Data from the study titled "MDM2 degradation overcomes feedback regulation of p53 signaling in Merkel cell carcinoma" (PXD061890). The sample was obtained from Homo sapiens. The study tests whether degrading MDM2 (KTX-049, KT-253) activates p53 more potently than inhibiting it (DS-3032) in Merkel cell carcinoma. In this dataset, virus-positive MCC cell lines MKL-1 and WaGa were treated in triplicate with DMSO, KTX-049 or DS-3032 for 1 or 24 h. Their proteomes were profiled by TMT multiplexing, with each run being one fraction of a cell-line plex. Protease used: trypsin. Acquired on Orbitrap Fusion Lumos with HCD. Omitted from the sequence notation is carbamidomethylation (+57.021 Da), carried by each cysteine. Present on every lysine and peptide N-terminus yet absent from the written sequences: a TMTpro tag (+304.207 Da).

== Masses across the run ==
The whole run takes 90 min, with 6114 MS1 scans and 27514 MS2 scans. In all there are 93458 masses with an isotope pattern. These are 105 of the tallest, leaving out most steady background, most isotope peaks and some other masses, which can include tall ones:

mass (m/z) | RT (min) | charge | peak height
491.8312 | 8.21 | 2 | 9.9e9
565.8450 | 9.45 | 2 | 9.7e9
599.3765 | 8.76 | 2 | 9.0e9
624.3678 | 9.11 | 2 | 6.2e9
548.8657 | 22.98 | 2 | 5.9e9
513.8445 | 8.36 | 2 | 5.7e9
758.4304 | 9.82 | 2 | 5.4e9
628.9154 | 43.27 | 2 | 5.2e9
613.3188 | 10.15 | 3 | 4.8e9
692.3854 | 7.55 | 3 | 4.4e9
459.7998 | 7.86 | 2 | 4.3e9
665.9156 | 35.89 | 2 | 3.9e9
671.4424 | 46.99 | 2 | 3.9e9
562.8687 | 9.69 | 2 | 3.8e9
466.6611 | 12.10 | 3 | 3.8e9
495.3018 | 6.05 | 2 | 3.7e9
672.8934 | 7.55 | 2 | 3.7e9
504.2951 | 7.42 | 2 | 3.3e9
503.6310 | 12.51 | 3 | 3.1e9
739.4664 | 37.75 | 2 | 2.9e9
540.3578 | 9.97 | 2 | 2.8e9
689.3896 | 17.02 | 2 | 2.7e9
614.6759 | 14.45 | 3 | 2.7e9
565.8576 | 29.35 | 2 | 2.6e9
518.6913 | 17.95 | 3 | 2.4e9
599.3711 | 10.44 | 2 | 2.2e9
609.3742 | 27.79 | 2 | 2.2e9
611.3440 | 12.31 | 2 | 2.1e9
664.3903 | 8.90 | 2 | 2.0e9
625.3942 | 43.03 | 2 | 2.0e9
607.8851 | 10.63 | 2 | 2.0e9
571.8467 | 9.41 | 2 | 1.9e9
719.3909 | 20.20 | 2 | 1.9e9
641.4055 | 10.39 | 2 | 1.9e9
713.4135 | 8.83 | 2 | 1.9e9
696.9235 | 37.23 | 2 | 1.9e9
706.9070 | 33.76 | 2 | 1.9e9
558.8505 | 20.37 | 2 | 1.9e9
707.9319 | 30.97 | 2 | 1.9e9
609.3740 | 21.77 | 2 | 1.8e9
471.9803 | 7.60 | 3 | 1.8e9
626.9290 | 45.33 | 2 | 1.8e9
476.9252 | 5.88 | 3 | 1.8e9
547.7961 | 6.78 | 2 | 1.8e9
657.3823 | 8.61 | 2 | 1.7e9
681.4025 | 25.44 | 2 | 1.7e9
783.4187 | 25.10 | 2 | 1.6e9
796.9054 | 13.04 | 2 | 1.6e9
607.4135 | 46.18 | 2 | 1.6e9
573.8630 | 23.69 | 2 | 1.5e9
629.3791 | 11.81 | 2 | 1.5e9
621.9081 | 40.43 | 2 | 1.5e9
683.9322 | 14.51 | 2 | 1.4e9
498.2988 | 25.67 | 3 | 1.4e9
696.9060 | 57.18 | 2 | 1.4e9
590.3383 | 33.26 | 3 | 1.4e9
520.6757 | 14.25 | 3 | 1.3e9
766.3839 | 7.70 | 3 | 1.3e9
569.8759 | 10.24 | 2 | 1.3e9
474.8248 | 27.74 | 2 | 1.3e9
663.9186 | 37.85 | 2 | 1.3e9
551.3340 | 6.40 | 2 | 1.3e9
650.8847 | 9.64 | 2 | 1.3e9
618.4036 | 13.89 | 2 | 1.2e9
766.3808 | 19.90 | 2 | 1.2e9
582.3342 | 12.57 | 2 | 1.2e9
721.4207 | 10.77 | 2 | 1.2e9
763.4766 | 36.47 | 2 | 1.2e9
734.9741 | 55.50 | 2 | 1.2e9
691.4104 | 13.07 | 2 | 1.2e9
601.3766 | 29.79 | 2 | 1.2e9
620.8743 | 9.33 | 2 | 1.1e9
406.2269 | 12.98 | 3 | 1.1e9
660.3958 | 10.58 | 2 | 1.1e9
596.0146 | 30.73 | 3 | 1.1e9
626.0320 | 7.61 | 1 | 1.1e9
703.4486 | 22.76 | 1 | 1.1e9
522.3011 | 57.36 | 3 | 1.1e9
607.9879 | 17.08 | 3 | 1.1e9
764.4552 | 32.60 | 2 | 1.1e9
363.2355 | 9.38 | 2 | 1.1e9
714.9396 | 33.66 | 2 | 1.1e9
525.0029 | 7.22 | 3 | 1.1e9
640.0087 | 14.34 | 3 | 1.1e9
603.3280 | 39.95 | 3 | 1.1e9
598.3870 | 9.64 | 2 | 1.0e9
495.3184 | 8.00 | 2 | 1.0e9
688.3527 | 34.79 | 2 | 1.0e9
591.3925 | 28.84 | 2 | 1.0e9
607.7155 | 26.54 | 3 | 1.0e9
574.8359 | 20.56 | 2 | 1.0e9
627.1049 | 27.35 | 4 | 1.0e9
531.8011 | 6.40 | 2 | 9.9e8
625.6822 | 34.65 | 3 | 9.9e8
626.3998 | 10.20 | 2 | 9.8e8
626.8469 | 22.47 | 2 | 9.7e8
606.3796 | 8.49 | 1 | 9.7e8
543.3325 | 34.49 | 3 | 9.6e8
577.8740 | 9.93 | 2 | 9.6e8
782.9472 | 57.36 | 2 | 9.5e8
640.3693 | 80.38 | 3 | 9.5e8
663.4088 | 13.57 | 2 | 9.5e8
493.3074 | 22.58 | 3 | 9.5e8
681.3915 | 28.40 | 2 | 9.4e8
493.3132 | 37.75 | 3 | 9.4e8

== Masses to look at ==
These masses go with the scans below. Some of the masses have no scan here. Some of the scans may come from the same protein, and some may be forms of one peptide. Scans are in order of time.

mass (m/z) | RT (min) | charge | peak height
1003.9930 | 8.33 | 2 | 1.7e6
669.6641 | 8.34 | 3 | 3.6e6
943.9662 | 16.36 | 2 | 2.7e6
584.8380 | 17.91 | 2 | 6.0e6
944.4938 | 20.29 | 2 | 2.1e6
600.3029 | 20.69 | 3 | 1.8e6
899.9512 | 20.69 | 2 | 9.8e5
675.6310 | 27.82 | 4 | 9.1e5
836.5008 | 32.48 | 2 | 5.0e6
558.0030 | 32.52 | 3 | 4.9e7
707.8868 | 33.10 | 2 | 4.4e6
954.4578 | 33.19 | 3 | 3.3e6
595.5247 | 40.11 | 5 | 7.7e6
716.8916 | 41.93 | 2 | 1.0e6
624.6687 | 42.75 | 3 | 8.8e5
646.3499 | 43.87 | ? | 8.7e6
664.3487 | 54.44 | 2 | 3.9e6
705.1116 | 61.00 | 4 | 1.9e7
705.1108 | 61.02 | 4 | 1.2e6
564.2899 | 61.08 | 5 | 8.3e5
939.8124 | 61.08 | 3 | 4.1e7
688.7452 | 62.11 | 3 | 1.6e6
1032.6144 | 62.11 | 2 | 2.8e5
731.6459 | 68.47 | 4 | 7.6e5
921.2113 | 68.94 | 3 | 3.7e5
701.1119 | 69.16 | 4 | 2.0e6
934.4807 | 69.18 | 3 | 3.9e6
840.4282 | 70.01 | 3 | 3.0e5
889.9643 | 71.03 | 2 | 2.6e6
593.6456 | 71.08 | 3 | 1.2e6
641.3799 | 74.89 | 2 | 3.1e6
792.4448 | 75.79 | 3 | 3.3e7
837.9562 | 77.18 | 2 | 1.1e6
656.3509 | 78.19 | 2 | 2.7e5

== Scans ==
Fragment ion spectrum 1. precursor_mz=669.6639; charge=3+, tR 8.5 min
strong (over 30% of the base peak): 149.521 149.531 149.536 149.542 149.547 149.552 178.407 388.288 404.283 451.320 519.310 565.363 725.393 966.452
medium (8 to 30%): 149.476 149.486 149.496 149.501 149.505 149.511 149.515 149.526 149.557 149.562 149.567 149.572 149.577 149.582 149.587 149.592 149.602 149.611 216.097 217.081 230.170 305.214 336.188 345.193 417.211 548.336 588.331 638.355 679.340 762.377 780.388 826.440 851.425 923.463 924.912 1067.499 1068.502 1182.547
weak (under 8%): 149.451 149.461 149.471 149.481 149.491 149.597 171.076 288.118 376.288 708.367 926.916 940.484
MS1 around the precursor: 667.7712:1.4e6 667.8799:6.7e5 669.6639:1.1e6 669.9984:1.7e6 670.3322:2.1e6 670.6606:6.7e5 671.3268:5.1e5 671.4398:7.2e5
Annotated peaks:
* 288.118 = int TAN(deam)
* 305.214 = intact tag
* 376.288 = a1
* 404.283 = b1
* 451.320 = y1
* 519.310 = b2
* 548.336 = y2-NH3
* 565.363 = y2
* 679.340 = b3
* 708.367 = y3-NH3
* 725.393 = y3
* 762.377 = b4-H2O
* 780.388 = b4
* 826.440 = y4
* 851.425 = b5
* 923.463 = y5-NH3
* 940.484 = y5
* 966.452 = b6
* 1067.499 = b7
* 1068.502 = b7 isotope
Assignment: VDCTAN(deam)TNTCNK
Reliability: confident, 99%
Protein: Protein disulfide-isomerase A3 (PDIA3, P30101)

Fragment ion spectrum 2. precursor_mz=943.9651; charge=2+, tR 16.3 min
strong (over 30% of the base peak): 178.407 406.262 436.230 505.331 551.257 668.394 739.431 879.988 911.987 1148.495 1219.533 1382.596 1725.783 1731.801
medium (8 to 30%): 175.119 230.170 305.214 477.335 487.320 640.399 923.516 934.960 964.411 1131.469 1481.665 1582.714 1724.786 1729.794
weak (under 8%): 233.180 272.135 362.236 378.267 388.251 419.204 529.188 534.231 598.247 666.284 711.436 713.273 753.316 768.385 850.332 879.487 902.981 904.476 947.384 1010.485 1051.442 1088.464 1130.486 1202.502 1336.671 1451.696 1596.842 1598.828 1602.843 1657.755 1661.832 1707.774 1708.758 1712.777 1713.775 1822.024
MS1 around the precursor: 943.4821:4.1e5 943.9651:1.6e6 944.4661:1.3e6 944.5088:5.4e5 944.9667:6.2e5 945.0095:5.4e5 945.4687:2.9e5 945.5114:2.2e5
Annotated peaks:
* 175.119 = y1
* 272.135 = y2-NH3
* 305.214 = intact tag
* 378.267 = a1
* 406.262 = b1
* 419.204 = y3-NH3
* 436.230 = y3
* 477.335 = a2
* 487.320 = b2-H2O
* 505.331 = b2
* 529.188 = int PNSDD
* 534.231 = y4-NH3
* 551.257 = y4
* 598.247 = int PSPNSD
* 640.399 = a3
* 666.284 = y5
* 668.394 = b3
* 711.436 = a4
* 739.431 = b4
* 753.316 = y6
* 850.332 = y7-NH3
* 923.516 = b6
* 934.960 = parent-H2O^2
* 947.384 = y8-NH3
* 964.411 = y8
* 1051.442 = y9
* 1130.486 = y10-H2O
* 1131.469 = y10-NH3
* 1148.495 = y10
* 1202.502 = y11-NH3
* 1219.533 = y11
* 1336.671 = b10
* 1382.596 = y12
* 1451.696 = b11
* 1481.665 = y13
Assignment: TVYAPSPNSDDFNR
Reliability: confident, 99%
Protein: a variant or close relative of Transcription factor 12 (TCF12, Q99081)

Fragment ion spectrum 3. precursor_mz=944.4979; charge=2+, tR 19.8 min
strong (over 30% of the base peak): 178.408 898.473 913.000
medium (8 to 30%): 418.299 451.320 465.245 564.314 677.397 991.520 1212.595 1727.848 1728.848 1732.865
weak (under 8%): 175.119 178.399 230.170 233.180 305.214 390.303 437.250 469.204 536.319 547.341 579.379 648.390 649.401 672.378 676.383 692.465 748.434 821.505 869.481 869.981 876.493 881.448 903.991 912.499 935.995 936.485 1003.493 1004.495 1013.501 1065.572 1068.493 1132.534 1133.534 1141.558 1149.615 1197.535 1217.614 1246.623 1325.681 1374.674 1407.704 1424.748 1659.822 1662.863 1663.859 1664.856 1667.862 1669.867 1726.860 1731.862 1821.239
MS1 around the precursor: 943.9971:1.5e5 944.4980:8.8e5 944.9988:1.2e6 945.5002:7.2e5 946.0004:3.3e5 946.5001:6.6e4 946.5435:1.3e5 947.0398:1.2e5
Annotated peaks:
* 305.214 = intact tag
* 390.303 = a1
* 418.299 = b1
* 451.320 = y1
* 547.341 = b2
* 579.379 = y2
* 648.390 = a3
* 676.383 = b3
* 692.465 = y3
* 821.505 = y4
* 912.499 = parent-CH4SO^2
* 1003.493 = b6-CH4SO
* 1065.572 = y6
* 1132.534 = b7-CH4SO
* 1133.534 = b7-CH4SO isotope
Assignment: IEEM(ox)EDELQK
Reliability: fairly confident, 90%
Protein: Transport and Golgi organization protein 1 homolog (MIA3, Q5JRA6)

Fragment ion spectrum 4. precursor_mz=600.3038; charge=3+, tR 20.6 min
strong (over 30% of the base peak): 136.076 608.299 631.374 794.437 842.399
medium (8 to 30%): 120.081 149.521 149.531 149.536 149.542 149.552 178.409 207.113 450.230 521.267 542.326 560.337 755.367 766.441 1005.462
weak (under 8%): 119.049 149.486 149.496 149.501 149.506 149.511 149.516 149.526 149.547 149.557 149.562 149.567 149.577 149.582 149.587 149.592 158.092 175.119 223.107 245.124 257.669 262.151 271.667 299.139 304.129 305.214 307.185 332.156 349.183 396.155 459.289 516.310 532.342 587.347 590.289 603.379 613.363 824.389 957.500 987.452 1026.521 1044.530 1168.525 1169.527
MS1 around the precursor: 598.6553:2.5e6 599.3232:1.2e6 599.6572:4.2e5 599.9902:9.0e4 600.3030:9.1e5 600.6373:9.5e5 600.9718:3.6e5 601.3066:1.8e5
Annotated peaks:
* 120.081 = imm(F)
* 136.076 = imm(Y)
* 158.092 = y1-NH3
* 175.119 = y1
* 245.124 = y2-NH3
* 262.151 = y2
* 305.214 = intact tag
* 332.156 = y3-NH3
* 349.183 = y3
* 450.230 = y4
* 459.289 = b2
* 521.267 = y5
* 532.342 = a3
* 542.326 = b3-H2O
* 560.337 = b3
* 590.289 = y6-H2O
* 603.379 = a4
* 608.299 = y6
* 613.363 = b4-H2O
* 631.374 = b4
* 755.367 = y7
* 766.441 = a5
* 794.437 = b5
* 824.389 = y8-H2O
* 842.399 = y8
* 957.500 = b6
* 987.452 = y9-H2O
* 1005.462 = y9
* 1026.521 = b7-H2O
* 1044.530 = b7
* 1168.525 = y10
* 1169.527 = y10 isotope
Assignment: PGTAYYSFSATSSR
Reliability: confident, 99%
Protein: Transcription factor 12 (TCF12, Q99081)

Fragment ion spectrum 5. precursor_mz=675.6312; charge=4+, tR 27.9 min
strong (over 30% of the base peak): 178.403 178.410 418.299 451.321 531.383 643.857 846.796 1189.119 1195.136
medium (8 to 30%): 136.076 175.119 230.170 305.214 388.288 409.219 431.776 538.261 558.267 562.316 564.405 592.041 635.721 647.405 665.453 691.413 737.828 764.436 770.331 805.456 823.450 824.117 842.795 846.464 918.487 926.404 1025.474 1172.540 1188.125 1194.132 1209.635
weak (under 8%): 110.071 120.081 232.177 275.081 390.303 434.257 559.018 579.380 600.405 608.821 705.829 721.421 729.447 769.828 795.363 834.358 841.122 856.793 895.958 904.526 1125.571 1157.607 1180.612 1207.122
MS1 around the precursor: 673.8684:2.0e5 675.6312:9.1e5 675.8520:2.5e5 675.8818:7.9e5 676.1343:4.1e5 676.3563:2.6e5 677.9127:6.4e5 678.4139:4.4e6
Annotated peaks:
* 120.081 = imm(F)
* 175.119 = y1
* 305.214 = intact tag
* 409.219 = y3
* 538.261 = y4
* 559.018 = b7^3
* 592.041 = b8^3
* 635.721 = b9^3
* 721.421 = b11^3
* 764.436 = b12^3
* 795.363 = y6
* 895.958 = y12^2
* 926.404 = y7
* 1025.474 = y8
* 1172.540 = y9
Assignment: TAKGEKFVMQEEFSR
Reliability: fairly confident, 90%
Protein: Protein disulfide-isomerase A3 (PDIA3, P30101)

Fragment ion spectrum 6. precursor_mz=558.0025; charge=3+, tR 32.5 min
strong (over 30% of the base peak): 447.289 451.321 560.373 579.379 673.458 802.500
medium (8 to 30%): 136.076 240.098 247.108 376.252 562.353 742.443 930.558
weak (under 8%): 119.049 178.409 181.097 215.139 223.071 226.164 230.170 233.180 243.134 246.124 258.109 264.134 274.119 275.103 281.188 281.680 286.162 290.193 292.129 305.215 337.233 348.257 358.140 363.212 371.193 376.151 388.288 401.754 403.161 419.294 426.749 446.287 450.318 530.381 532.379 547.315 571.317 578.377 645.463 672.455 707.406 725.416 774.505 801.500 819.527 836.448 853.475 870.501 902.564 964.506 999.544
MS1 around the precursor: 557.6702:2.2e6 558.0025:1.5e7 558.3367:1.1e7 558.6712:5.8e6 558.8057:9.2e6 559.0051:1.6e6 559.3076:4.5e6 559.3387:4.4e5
Annotated peaks:
* 136.076 = imm(Y)
* 215.139 = int LE-CO
* 226.164 = y1^2
* 240.098 = int EQ-H2O
* 243.134 = int LE
* 258.109 = int EQ
* 264.134 = int QY-CO
* 281.680 = y2-NH3^2
* 290.193 = y2^2
* 292.129 = int QY
* 305.215 = intact tag
* 348.257 = a1
* 363.212 = y3-NH3^2
* 371.193 = int LEQ
* 376.252 = b1
* 419.294 = a2
* 447.289 = b2
* 451.321 = y1
* 532.379 = a3
* 560.373 = b3
* 562.353 = y2-NH3
* 579.379 = y2
* 645.463 = a4
* 673.458 = b4
* 725.416 = y3-NH3
* 742.443 = y3
* 774.505 = a5
* 802.500 = b5
* 853.475 = y4-NH3
* 870.501 = y4
* 902.564 = a6
* 930.558 = b6
* 999.544 = y5
Assignment: AALLEQYQK
Reliability: confident, 99%
Protein: Alpha-soluble NSF attachment protein (NAPA, P54920)

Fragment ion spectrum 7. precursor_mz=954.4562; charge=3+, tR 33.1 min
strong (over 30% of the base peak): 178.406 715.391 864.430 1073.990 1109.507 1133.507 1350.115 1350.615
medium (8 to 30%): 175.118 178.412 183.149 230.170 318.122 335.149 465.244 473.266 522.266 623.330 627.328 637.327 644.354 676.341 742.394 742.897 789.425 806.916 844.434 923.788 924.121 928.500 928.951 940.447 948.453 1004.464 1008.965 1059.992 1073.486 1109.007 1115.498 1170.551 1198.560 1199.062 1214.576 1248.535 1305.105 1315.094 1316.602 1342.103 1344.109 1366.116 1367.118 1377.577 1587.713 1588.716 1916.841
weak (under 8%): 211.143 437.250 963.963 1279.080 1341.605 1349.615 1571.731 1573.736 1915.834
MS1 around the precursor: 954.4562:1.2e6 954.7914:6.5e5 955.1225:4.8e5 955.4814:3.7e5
Annotated peaks:
* 175.118 = y1
* 183.149 = int PL-CO
* 211.143 = int PL
* 318.122 = y2-NH3
* 335.149 = y2
* 437.250 = a1
* 465.244 = b1
* 473.266 = b6^2
* 522.266 = b2
* 627.328 = y5-NH3
* 637.327 = b9^2
* 644.354 = y5
* 676.341 = b4
* 715.391 = y6
* 742.394 = b11^2
* 742.897 = b11^2 isotope
* 789.425 = b5
* 806.916 = b12^2
* 844.434 = y7
* 864.430 = b13^2
* 928.500 = b6-NH3
* 928.951 = b14^2
* 948.453 = parent-NH3^3
* 1004.464 = y8
* 1008.965 = b15^2
* 1073.486 = b16^2
* 1073.990 = b16^2 isotope
* 1109.007 = b17^2
* 1109.507 = b17^2 isotope
* 1115.498 = y9-H2O
* 1133.507 = y9
* 1198.560 = y21^2
* 1199.062 = y21^2 isotope
* 1248.535 = y10
* 1377.577 = y11
* 1587.713 = y13
* 1588.716 = y13 isotope
* 1915.834 = y16
* 1916.841 = y16 isotope
Assignment: CGPGLRPCAPLEDECEAPLVCR via the M+1 peak
Reliability: confident, 99%
Protein: Delta-like protein 3 (DLL3, Q9NYJ7)

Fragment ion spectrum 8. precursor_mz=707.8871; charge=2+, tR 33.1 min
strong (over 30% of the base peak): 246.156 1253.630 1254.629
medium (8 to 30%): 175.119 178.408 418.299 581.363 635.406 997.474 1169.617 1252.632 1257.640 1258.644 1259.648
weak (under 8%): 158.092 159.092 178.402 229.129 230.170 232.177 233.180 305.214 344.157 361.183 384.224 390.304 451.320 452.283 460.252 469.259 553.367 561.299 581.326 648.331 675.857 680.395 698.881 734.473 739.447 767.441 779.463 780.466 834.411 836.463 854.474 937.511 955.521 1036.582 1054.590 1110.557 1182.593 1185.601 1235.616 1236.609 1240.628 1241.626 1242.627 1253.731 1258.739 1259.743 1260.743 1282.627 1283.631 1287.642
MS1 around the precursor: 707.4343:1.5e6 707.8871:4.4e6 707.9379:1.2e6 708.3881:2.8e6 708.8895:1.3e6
Annotated peaks:
* 158.092 = y1-NH3
* 159.092 = imm(W)
* 175.119 = y1
* 229.129 = y2-NH3
* 246.156 = y2
* 305.214 = intact tag
* 344.157 = y3-NH3
* 361.183 = y3
* 390.304 = a1
* 418.299 = b1
* 460.252 = y4
* 553.367 = a2
* 561.299 = y5
* 581.363 = b2
* 648.331 = y6
* 698.881 = parent-H2O^2
* 739.447 = a3
* 767.441 = b3
* 834.411 = y7
* 836.463 = b4-H2O
* 854.474 = b4
* 937.511 = b5-H2O
* 955.521 = b5
* 997.474 = y8
* 1036.582 = b6-H2O
* 1054.590 = b6
* 1169.617 = b7
Assignment: LYWSTVDAR
Reliability: confident, 99%
Protein: Histone-lysine N-methyltransferase 2B (KMT2B, Q9UMN6)
Probable second peptide in the scan: FEVVPSK (2+), giving y1 451.320, b2 581.326, y3 635.406, b3 680.395, y4 734.473, b4 779.463

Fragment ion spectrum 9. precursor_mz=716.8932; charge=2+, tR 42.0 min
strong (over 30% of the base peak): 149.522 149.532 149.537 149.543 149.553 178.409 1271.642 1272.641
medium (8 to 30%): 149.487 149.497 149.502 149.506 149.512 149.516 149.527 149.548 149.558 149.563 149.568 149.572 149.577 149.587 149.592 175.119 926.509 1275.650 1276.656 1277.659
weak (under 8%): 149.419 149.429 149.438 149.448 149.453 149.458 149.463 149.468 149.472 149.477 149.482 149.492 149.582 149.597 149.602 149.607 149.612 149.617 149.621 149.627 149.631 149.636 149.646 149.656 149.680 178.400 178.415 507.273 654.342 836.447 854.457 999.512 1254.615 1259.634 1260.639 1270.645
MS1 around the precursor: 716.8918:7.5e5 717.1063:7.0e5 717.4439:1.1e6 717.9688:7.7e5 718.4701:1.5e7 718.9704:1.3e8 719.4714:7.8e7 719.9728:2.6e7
Annotated peaks:
* 175.119 = y1
* 507.273 = b2
* 654.342 = b3
* 836.447 = b5-H2O
* 854.457 = b5
* 926.509 = y7
* 999.512 = b6-H2O
Assignment: SDFISYLQR
Reliability: tentative, 55%
Alternatives: something else (tentative, 45%)
Protein: Protein disulfide-isomerase A3 (PDIA3, P30101), if the peptide is right

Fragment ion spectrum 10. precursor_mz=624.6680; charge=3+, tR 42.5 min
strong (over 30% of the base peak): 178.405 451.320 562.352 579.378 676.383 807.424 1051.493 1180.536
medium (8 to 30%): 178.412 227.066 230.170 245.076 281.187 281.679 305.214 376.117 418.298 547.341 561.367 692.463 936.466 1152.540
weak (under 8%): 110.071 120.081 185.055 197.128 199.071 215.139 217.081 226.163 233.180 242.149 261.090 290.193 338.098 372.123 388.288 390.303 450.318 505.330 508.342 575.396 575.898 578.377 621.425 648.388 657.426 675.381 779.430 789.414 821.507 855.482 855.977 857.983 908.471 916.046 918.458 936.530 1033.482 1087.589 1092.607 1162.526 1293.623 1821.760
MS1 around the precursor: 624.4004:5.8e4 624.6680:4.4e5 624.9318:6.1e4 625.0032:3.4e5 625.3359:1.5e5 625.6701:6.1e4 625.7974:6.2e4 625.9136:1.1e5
Against scan 3, the neutral mass is about 16.00 Da lighter. Shared peaks include scan 3's b1, b2, b3, y1, y2, y3 and y4.
Annotated peaks:
* 217.081 = int ED-CO
* 226.163 = y1^2
* 227.066 = int ED-H2O
* 242.149 = int LQ
* 245.076 = int ED
* 261.090 = int EM
* 281.679 = y2-NH3^2
* 290.193 = y2^2
* 305.214 = intact tag
* 376.117 = int MED
* 390.303 = a1
* 418.298 = b1
* 451.320 = y1
* 547.341 = b2
* 561.367 = y2-H2O
* 562.352 = y2-NH3
* 579.378 = y2
* 648.388 = a3
* 676.383 = b3
* 692.463 = y3
* 779.430 = a4
* 789.414 = b4-H2O
* 807.424 = b4
* 821.507 = y4
* 908.471 = a5
* 918.458 = b5-H2O
* 936.466 = b5
* 936.530 = y5
* 1033.482 = b6-H2O
* 1051.493 = b6
* 1152.540 = a7
* 1162.526 = b7-H2O
* 1180.536 = b7
* 1293.623 = b8
Assignment: IEEMEDELQK
Reliability: confident, 99%
Protein: Transport and Golgi organization protein 1 homolog (MIA3, Q5JRA6)

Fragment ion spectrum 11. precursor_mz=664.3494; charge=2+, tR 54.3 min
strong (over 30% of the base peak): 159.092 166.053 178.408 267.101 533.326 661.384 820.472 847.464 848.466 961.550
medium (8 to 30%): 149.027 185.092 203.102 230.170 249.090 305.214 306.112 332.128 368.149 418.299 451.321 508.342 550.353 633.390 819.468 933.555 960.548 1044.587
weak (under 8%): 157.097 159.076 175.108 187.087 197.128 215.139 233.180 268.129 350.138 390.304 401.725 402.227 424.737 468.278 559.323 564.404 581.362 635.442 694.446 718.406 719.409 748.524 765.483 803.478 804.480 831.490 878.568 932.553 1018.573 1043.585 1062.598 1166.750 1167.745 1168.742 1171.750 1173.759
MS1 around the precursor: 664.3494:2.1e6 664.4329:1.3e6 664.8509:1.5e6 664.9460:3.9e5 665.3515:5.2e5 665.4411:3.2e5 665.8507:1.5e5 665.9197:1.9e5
Annotated peaks:
* 159.092 = imm(W)
* 166.053 = y1
* 197.128 = int LT-H2O
* 203.102 = y2-CH4SO
* 215.139 = int LT
* 249.090 = y2-H2O
* 267.101 = y2
* 305.214 = intact tag
* 350.138 = y3-H2O
* 368.149 = y3
* 390.304 = a1
* 418.299 = b1
* 533.326 = b2
* 633.390 = a3
* 661.384 = b3
* 819.468 = a4
* 847.464 = b4
* 932.553 = a5
* 960.548 = b5
* 1043.585 = b6-H2O
Assignment: LDQWLTTM(ox)
Reliability: confident, 99%
Protein: Alpha-soluble NSF attachment protein (NAPA, P54920) (or a close relative)

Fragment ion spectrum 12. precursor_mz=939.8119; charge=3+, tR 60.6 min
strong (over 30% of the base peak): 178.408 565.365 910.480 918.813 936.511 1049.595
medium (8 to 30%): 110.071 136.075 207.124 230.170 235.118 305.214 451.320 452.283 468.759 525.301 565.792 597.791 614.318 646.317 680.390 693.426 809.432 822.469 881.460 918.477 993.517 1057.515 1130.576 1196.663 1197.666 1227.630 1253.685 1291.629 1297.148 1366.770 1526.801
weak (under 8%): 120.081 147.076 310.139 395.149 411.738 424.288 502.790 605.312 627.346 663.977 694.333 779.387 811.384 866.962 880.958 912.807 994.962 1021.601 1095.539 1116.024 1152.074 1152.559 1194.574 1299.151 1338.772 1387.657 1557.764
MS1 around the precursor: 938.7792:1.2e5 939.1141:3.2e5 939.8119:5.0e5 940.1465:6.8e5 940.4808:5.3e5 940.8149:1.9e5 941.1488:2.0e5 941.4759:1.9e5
Annotated peaks:
* 110.071 = imm(H)
* 120.081 = imm(F)
* 207.124 = int PH-CO
* 235.118 = int PH
* 305.214 = intact tag
* 395.149 = int CPH
* 424.288 = a1
* 451.320 = y1
* 452.283 = b1
* 565.365 = b2
* 565.792 = y7-CH4SO^2
* 597.791 = y7^2
* 614.318 = y8-CH4SO^2
* 646.317 = y8^2
* 680.390 = y3
* 693.426 = b3
* 779.387 = y11-CH4SO^2
* 809.432 = y4
* 811.384 = y11^2
* 822.469 = b4
* 880.958 = b12^2
* 881.460 = b12^2 isotope
* 910.480 = y5
* 918.477 = parent-CH4SO^3
* 936.511 = b5
* 993.517 = y6-CH4SO
* 1021.601 = a6
* 1049.595 = b6
* 1057.515 = y6
* 1130.576 = y7-CH4SO
* 1194.574 = y7
* 1196.663 = b7
* 1197.666 = b7 isotope
* 1227.630 = y8-CH4SO
* 1253.685 = b8
* 1291.629 = y8
* 1338.772 = a9
* 1366.770 = b9
* 1387.657 = y9-CH4SO
* 1526.801 = b10
* 1557.764 = y11-CH4SO
Assignment: FIQENIFGICPHM(ox)TEDNK
Reliability: confident, 99%
Protein: Protein disulfide-isomerase A3 (PDIA3, P30101)

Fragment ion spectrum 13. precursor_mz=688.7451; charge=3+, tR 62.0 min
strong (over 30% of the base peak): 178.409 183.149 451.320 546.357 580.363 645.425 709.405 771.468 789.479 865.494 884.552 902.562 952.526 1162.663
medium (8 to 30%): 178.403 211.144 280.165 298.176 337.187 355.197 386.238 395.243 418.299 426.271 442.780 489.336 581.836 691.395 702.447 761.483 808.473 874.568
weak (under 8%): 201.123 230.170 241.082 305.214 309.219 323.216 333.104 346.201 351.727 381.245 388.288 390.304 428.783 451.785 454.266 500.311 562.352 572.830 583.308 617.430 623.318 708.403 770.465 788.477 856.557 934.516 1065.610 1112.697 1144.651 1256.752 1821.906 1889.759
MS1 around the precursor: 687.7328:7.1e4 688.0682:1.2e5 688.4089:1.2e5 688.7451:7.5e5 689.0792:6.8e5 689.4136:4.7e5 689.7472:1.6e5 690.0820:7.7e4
Annotated peaks:
* 183.149 = int LP-CO
* 201.123 = int SL
* 211.144 = int LP
* 280.165 = int SLP-H2O
* 298.176 = int SLP
* 305.214 = intact tag
* 346.201 = y3-H2O^2
* 355.197 = int GSLP
* 390.304 = a1
* 418.299 = b1
* 451.320 = y1
* 454.266 = int PLSGV
* 489.336 = b2
* 546.357 = b3
* 562.352 = y2-H2O
* 572.830 = y8-H2O^2
* 580.363 = y2
* 581.836 = y8^2
* 583.308 = int PLSGVE
* 617.430 = a4
* 645.425 = b4
* 691.395 = y3-H2O
* 702.447 = b5
* 709.405 = y3
* 761.483 = a6
* 771.468 = b6-H2O
* 789.479 = b6
* 808.473 = y4
* 865.494 = y5
* 874.568 = a7
* 884.552 = b7-H2O
* 902.562 = b7
* 934.516 = y6-H2O
* 952.526 = y6
* 1065.610 = y7
* 1112.697 = b9
* 1144.651 = y8-H2O
* 1162.663 = y8
* 1256.752 = b11
Assignment: IAGVGSLPLSGVEEK
Reliability: confident, 99%
Protein: Histone-lysine N-methyltransferase 2B (KMT2B, Q9UMN6)

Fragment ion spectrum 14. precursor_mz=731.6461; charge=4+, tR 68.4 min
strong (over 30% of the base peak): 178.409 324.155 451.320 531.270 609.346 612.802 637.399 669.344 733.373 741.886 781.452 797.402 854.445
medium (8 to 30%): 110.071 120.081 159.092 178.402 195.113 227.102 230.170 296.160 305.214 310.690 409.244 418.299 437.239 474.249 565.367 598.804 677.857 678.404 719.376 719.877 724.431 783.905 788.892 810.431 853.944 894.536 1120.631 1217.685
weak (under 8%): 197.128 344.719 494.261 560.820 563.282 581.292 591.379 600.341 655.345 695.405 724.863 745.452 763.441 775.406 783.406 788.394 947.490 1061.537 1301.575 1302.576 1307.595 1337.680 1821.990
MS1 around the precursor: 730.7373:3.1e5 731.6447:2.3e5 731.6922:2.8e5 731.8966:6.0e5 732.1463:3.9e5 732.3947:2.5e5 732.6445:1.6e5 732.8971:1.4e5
Annotated peaks:
* 110.071 = imm(H)
* 120.081 = imm(F)
* 159.092 = imm(W)
* 195.113 = int PP
* 227.102 = int PE
* 305.214 = intact tag
* 310.690 = y2-NH3^2
* 324.155 = int PPE
* 437.239 = int LPPE
* 451.320 = y1
* 474.249 = b6^2
* 494.261 = int PPEIG
* 531.270 = b7^2
* 560.820 = y7^2
* 581.292 = int PPEIGS
* 600.341 = y8-H2O^2
* 609.346 = y8^2
* 612.802 = b8^2
* 637.399 = y2
* 669.344 = b9^2
* 695.405 = b4
* 724.431 = y3
* 724.863 = b10-NH3^2
* 733.373 = b10^2
* 763.441 = y4-H2O
* 781.452 = y4
* 788.394 = b11-H2O^2
* 788.892 = b11-NH3^2
* 797.402 = b11^2
* 810.431 = b5
* 853.944 = b12^2
* 854.445 = b12^2 isotope
* 894.536 = y5
* 947.490 = b6
* 1061.537 = b7
* 1120.631 = y7
* 1217.685 = y8
* 1337.680 = b9
Assignment: TFAADHNYLQQLPPEIGSWK
Reliability: confident, 99%
Protein: Erbin (ERBIN, Q96RT1)

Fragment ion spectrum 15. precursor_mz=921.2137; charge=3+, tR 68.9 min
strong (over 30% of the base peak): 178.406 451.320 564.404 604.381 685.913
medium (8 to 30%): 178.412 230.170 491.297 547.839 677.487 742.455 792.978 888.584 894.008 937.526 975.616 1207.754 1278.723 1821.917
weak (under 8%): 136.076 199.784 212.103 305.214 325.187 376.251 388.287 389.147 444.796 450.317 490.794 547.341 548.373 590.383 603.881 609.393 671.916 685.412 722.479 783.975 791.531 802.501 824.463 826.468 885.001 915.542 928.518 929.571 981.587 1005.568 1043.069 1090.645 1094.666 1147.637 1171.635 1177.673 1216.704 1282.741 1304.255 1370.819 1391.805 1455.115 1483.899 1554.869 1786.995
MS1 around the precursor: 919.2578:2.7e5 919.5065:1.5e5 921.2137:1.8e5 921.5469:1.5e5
Annotated peaks:
* 136.076 = imm(Y)
* 212.103 = int PN
* 305.214 = intact tag
* 325.187 = int PNI
* 444.796 = y5^2
* 451.320 = y1
* 491.297 = b3^2
* 547.839 = b4^2
* 564.404 = y2
* 604.381 = b5^2
* 677.487 = y3
* 685.913 = b6^2
* 742.455 = b7^2
* 783.975 = b8-H2O^2
* 791.531 = y4
* 792.978 = b8^2
* 885.001 = b10-H2O^2
* 888.584 = y5
* 894.008 = b10^2
* 915.542 = parent-NH3^3
* 928.518 = b11-H2O^2
* 937.526 = b11^2
* 975.616 = y6
* 981.587 = b3
* 1043.069 = b13^2
* 1090.645 = y7
* 1094.666 = b4
* 1147.637 = b15-NH3^2
* 1177.673 = y8
* 1207.754 = b5
* 1278.723 = y9
* 1370.819 = b6
* 1391.805 = y10
* 1483.899 = b7
* 1554.869 = y11
* 1786.995 = b10
Assignment: KEDLIYLTSDSPNILK
Reliability: confident, 99%
Protein: tRNA methyltransferase 10 homolog A (TRMT10A, Q8TBZ6)

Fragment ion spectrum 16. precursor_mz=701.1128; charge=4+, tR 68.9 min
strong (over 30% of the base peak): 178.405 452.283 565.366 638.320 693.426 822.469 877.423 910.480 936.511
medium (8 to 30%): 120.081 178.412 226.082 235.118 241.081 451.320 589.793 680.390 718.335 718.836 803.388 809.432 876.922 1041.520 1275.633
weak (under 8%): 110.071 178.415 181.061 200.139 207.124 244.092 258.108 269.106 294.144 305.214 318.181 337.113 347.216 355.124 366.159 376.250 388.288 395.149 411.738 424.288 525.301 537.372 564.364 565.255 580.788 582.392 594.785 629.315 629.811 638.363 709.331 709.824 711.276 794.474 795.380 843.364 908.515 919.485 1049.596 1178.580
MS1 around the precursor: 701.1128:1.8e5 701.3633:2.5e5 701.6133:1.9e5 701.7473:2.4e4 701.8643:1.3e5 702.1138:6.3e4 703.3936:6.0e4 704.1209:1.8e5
Against scan 12, this peptide measures about 15.99 Da lighter. Recurring here: scan 12's b3, b4, b5, b6, y1, y3, y4 and y5. Moved by the same mass, divided by the ion's charge: that scan's y6 to 1041.520, y7 to 1178.580, y7^2 to 589.793, y8 to 1275.633, y8^2 to 638.320.
Annotated peaks:
* 110.071 = imm(H)
* 120.081 = imm(F)
* 207.124 = int PH-CO
* 226.082 = int EN-H2O
* 235.118 = int PH
* 244.092 = int EN
* 258.108 = int QE
* 269.106 = int HM
* 305.214 = intact tag
* 318.181 = int IFG
* 366.159 = int PHM
* 395.149 = int CPH
* 424.288 = a1
* 451.320 = y1
* 452.283 = b1
* 537.372 = a2
* 565.366 = b2
* 580.788 = y7-H2O^2
* 589.793 = y7^2
* 629.315 = y8-H2O^2
* 629.811 = y8-NH3^2
* 638.320 = y8^2
* 680.390 = y3
* 693.426 = b3
* 709.331 = y9-H2O^2
* 709.824 = y9-NH3^2
* 711.276 = int PHMTED
* 718.335 = y9^2
* 718.836 = y9^2 isotope
* 794.474 = a4
* 803.388 = y11^2
* 809.432 = y4
* 822.469 = b4
* 876.922 = y12^2
* 877.423 = y12^2 isotope
* 908.515 = a5
* 910.480 = y5
* 919.485 = b5-NH3
* 936.511 = b5
* 1041.520 = y6
* 1049.596 = b6
* 1178.580 = y7
* 1275.633 = y8
Assignment: FIQENIFGICPHMTEDNK
Reliability: confident, 99%
Protein: Protein disulfide-isomerase A3 (PDIA3, P30101)

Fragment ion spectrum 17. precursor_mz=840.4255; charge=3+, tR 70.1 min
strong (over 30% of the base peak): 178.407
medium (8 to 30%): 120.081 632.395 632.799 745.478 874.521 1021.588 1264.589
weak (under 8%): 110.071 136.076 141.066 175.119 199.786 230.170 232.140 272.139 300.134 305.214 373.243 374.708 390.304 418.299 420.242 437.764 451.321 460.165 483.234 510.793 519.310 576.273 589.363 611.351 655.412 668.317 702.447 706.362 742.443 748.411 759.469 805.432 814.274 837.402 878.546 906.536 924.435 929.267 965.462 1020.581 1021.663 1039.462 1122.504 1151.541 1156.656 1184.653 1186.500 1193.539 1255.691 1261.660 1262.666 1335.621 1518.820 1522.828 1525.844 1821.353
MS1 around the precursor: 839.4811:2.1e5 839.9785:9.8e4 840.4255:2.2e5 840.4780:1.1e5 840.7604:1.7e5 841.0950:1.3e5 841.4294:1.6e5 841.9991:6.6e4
Annotated peaks:
* 110.071 = imm(H)
* 120.081 = imm(F)
* 136.076 = imm(Y)
* 272.139 = int P(ox)W-CO
* 300.134 = int P(ox)W
* 305.214 = intact tag
* 374.708 = y3^2
* 420.242 = b1
* 451.321 = y1
* 460.165 = int P(ox)WC
* 483.234 = y5^2
* 519.310 = b2
* 576.273 = y6^2
* 611.351 = y2
* 632.395 = b3
* 632.799 = y7^2
* 668.317 = y8^2
* 745.478 = b4
* 748.411 = y3
* 805.432 = y4
* 814.274 = int P(ox)WCGHC
* 874.521 = b5
* 965.462 = y5
* 1021.588 = b6
* 1151.541 = y6
* 1156.656 = a7
* 1184.653 = b7
* 1255.691 = b8
* 1264.589 = y7
* 1335.621 = y8
Assignment: DVLIEFYAP(ox)WCGHCK
Reliability: fairly confident, 85%
Alternatives: something else (doubtful, 15%)
Protein: Protein disulfide-isomerase A3 (PDIA3, P30101) (or a close relative)

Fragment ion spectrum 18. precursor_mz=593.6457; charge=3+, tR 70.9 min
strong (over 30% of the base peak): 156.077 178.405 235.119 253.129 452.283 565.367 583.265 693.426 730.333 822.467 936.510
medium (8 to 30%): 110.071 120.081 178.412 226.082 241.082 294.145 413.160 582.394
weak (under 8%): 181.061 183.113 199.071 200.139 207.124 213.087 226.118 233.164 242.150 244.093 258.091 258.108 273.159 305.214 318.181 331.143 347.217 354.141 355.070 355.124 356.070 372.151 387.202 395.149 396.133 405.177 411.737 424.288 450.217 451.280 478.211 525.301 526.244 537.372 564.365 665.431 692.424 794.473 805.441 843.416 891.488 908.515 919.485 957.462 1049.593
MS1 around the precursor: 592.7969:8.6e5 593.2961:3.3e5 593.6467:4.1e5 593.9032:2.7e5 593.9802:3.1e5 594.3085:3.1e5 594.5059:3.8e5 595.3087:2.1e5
Against scan 16, the neutral mass is about 1022.51 Da lighter. The peaks in common include scan 16's b1, b2, b3, b4, b5 and b6. Moved by the same mass: scan 16's y7 to 156.077 (y1 here), y8 to 253.129 (y2 here).
Annotated peaks:
* 110.071 = imm(H)
* 120.081 = imm(F)
* 156.077 = y1
* 226.082 = int EN-H2O
* 235.119 = y2-H2O
* 242.150 = int IQ
* 244.093 = int EN
* 253.129 = y2
* 258.091 = int CP
* 258.108 = int QE
* 305.214 = intact tag
* 318.181 = int IFG
* 331.143 = int GIC
* 354.141 = int QEN-H2O
* 372.151 = int QEN
* 395.149 = y3-H2O
* 413.160 = y3
* 424.288 = a1
* 452.283 = b1
* 478.211 = int FGIC
* 526.244 = y4
* 537.372 = a2
* 565.367 = b2
* 583.265 = y5
* 665.431 = a3
* 693.426 = b3
* 730.333 = y6
* 794.473 = a4
* 805.441 = b4-NH3
* 822.467 = b4
* 843.416 = y7
* 908.515 = a5
* 919.485 = b5-NH3
* 936.510 = b5
* 957.462 = y8
* 1049.593 = b6
Assignment: FIQENIFGICPH
Reliability: confident, 99%
Protein: Protein disulfide-isomerase A3 (PDIA3, P30101)

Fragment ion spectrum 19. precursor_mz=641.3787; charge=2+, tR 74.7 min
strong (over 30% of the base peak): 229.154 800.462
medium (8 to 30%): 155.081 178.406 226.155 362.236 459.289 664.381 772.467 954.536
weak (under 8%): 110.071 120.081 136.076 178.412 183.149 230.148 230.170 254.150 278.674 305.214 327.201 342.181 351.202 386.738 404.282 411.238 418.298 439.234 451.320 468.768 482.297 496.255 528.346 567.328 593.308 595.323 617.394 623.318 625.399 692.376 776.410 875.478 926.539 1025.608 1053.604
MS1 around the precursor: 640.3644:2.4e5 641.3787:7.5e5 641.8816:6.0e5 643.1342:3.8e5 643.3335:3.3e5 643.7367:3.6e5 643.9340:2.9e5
Annotated peaks:
* 120.081 = imm(F)
* 155.081 = int PG
* 229.154 = y2
* 254.150 = int PGV
* 305.214 = intact tag
* 342.181 = int PPF
* 351.202 = int PGVP
* 362.236 = b1
* 439.234 = int PPPF
* 459.289 = b2
* 482.297 = y5
* 496.255 = int PPFPG
* 528.346 = a3
* 593.308 = int PPPFPG
* 595.323 = int PPFPGV
* 772.467 = a5
* 800.462 = b5
* 926.539 = a7
* 954.536 = b7
* 1025.608 = a8
* 1053.604 = b8
Assignment: GPPPFPGVPL
Reliability: fairly confident, 95%
Protein: Transport and Golgi organization protein 1 homolog (MIA3, Q5JRA6)

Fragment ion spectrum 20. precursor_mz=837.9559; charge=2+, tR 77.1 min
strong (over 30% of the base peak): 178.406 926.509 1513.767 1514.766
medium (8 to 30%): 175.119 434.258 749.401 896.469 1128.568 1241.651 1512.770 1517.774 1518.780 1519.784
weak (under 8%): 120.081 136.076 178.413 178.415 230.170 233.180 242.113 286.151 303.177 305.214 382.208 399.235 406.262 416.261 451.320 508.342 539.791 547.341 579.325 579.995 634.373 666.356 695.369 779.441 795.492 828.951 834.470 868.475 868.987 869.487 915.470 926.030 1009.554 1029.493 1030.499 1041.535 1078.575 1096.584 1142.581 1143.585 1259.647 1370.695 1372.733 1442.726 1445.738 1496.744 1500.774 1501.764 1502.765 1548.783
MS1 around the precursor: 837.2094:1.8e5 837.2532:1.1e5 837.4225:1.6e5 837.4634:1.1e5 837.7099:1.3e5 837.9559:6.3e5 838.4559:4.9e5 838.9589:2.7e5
Annotated peaks:
* 120.081 = imm(F)
* 136.076 = imm(Y)
* 175.119 = y1
* 286.151 = y2-NH3
* 303.177 = y2
* 305.214 = intact tag
* 399.235 = y3-NH3
* 406.262 = a1
* 416.261 = y3
* 434.258 = b1
* 547.341 = b2
* 579.325 = y4
* 634.373 = b3
* 666.356 = y5
* 749.401 = b4
* 779.441 = y6
* 828.951 = parent-H2O^2
* 868.475 = a5
* 896.469 = b5
* 926.509 = y7
* 1009.554 = b6
* 1041.535 = y8
* 1078.575 = b7-H2O
* 1096.584 = b7
* 1128.568 = y9
* 1241.651 = y10
* 1259.647 = b8
* 1372.733 = b9
Assignment: ELSDFISYLQR
Reliability: confident, 99%
Protein: Protein disulfide-isomerase A3 (PDIA3, P30101)

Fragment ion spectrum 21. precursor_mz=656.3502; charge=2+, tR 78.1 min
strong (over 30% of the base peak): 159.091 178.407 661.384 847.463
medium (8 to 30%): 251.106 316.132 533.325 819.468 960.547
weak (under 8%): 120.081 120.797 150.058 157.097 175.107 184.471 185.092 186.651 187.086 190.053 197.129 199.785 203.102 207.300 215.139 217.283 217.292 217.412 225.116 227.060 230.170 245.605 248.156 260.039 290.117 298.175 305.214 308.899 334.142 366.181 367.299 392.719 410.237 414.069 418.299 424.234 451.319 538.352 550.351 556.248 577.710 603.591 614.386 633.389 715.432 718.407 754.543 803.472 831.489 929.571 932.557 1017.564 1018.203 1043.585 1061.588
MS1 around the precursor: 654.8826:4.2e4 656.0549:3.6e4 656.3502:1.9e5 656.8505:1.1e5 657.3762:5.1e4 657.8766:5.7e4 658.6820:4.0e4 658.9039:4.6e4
Against scan 11, this peptide measures about 16.00 Da lighter. Shared peaks include scan 11's b1, b2, b3, b4 and b5. Shifted by that mass: scan 11's y1 to 150.058, y2 to 251.106.
Annotated peaks:
* 150.058 = y1
* 159.091 = imm(W)
* 175.107 = int TT-CO
* 185.092 = int TT-H2O
* 197.129 = int LT-H2O
* 203.102 = int TT
* 215.139 = int LT
* 251.106 = y2
* 305.214 = intact tag
* 334.142 = y3-H2O
* 418.299 = b1
* 533.325 = b2
* 633.389 = a3
* 661.384 = b3
* 819.468 = a4
* 847.463 = b4
* 932.557 = a5
* 960.547 = b5
* 1043.585 = b6-H2O
* 1061.588 = b6
Assignment: LDQWLTTM
Reliability: confident, 99%
Protein: Alpha-soluble NSF attachment protein (NAPA, P54920) (or a close relative)

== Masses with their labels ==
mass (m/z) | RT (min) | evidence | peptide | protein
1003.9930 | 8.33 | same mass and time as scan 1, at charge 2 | VDCTAN(deam)TNTCNK | PDIA3
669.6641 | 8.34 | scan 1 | VDCTAN(deam)TNTCNK | PDIA3
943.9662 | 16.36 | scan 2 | TVYAPSPNSDDFNR | a variant or close relative of TCF12
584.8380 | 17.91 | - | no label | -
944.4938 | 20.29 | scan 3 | IEEM(ox)EDELQK | MIA3
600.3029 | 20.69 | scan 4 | PGTAYYSFSATSSR | TCF12
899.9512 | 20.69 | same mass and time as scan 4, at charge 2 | PGTAYYSFSATSSR | TCF12
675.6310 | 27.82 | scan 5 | TAKGEKFVMQEEFSR | PDIA3
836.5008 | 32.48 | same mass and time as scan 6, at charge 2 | AALLEQYQK | NAPA
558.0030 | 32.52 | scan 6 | AALLEQYQK | NAPA
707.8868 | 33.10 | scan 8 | LYWSTVDAR | KMT2B
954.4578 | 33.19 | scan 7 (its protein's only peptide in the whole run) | CGPGLRPCAPLEDECEAPLVCR via the M+1 peak | DLL3 (rests on one peptide)
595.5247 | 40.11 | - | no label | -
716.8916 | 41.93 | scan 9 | SDFISYLQR (uncertain) | PDIA3, if the peptide is right
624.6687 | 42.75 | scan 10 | IEEMEDELQK | MIA3
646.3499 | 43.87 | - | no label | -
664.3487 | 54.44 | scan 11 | LDQWLTTM(ox) | NAPA (or a close relative)
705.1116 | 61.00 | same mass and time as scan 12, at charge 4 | FIQENIFGICPHM(ox)TEDNK | PDIA3
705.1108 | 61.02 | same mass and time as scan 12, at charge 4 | FIQENIFGICPHM(ox)TEDNK | PDIA3
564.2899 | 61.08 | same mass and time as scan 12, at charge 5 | FIQENIFGICPHM(ox)TEDNK | PDIA3
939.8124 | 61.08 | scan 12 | FIQENIFGICPHM(ox)TEDNK | PDIA3
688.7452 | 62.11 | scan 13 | IAGVGSLPLSGVEEK | KMT2B
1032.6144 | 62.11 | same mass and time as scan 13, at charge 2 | IAGVGSLPLSGVEEK | KMT2B
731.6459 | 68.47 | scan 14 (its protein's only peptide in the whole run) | TFAADHNYLQQLPPEIGSWK | ERBIN (rests on one peptide)
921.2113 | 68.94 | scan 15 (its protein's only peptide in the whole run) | KEDLIYLTSDSPNILK | TRMT10A (rests on one peptide)
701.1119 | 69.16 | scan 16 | FIQENIFGICPHMTEDNK | PDIA3
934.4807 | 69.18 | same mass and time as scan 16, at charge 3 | FIQENIFGICPHMTEDNK | PDIA3
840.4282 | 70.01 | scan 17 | DVLIEFYAP(ox)WCGHCK | PDIA3 (or a close relative)
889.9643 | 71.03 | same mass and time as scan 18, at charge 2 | FIQENIFGICPH | PDIA3
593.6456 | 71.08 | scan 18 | FIQENIFGICPH | PDIA3
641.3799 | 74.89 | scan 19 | GPPPFPGVPL | MIA3
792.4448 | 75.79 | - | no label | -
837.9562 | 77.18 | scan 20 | ELSDFISYLQR | PDIA3
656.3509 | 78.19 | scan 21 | LDQWLTTM | NAPA (or a close relative)

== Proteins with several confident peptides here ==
- Scans 1, 5, 12, 16, 17, 18 and 20: 6 peptides of Protein disulfide-isomerase A3 (PDIA3, P30101). These scans cover residues 83-94, 235-252, 330-344, 396-410 and 472-482 of its 505 residues. 1 of the peptides could also come from a close relative. Scan 9 may belong here too.
- Scans 2 and 4: 2 peptides of Transcription factor 12 (TCF12, Q99081) or of its close relatives.
- Scans 3, 10 and 19: 2 peptides of Transport and Golgi organization protein 1 homolog (MIA3, Q5JRA6). These scans cover residues 1573-1582 and 1761-1770 of its 1907 residues.
- Scans 6, 11 and 21: 2 peptides of Alpha-soluble NSF attachment protein (NAPA, P54920). These scans cover residues 172-180 and 272-279 of its 295 residues. 1 of the peptides could also come from a close relative.
- Scans 8 and 13: 2 peptides of Histone-lysine N-methyltransferase 2B (KMT2B, Q9UMN6). These scans cover residues 777-791 and 1763-1771 of its 2715 residues.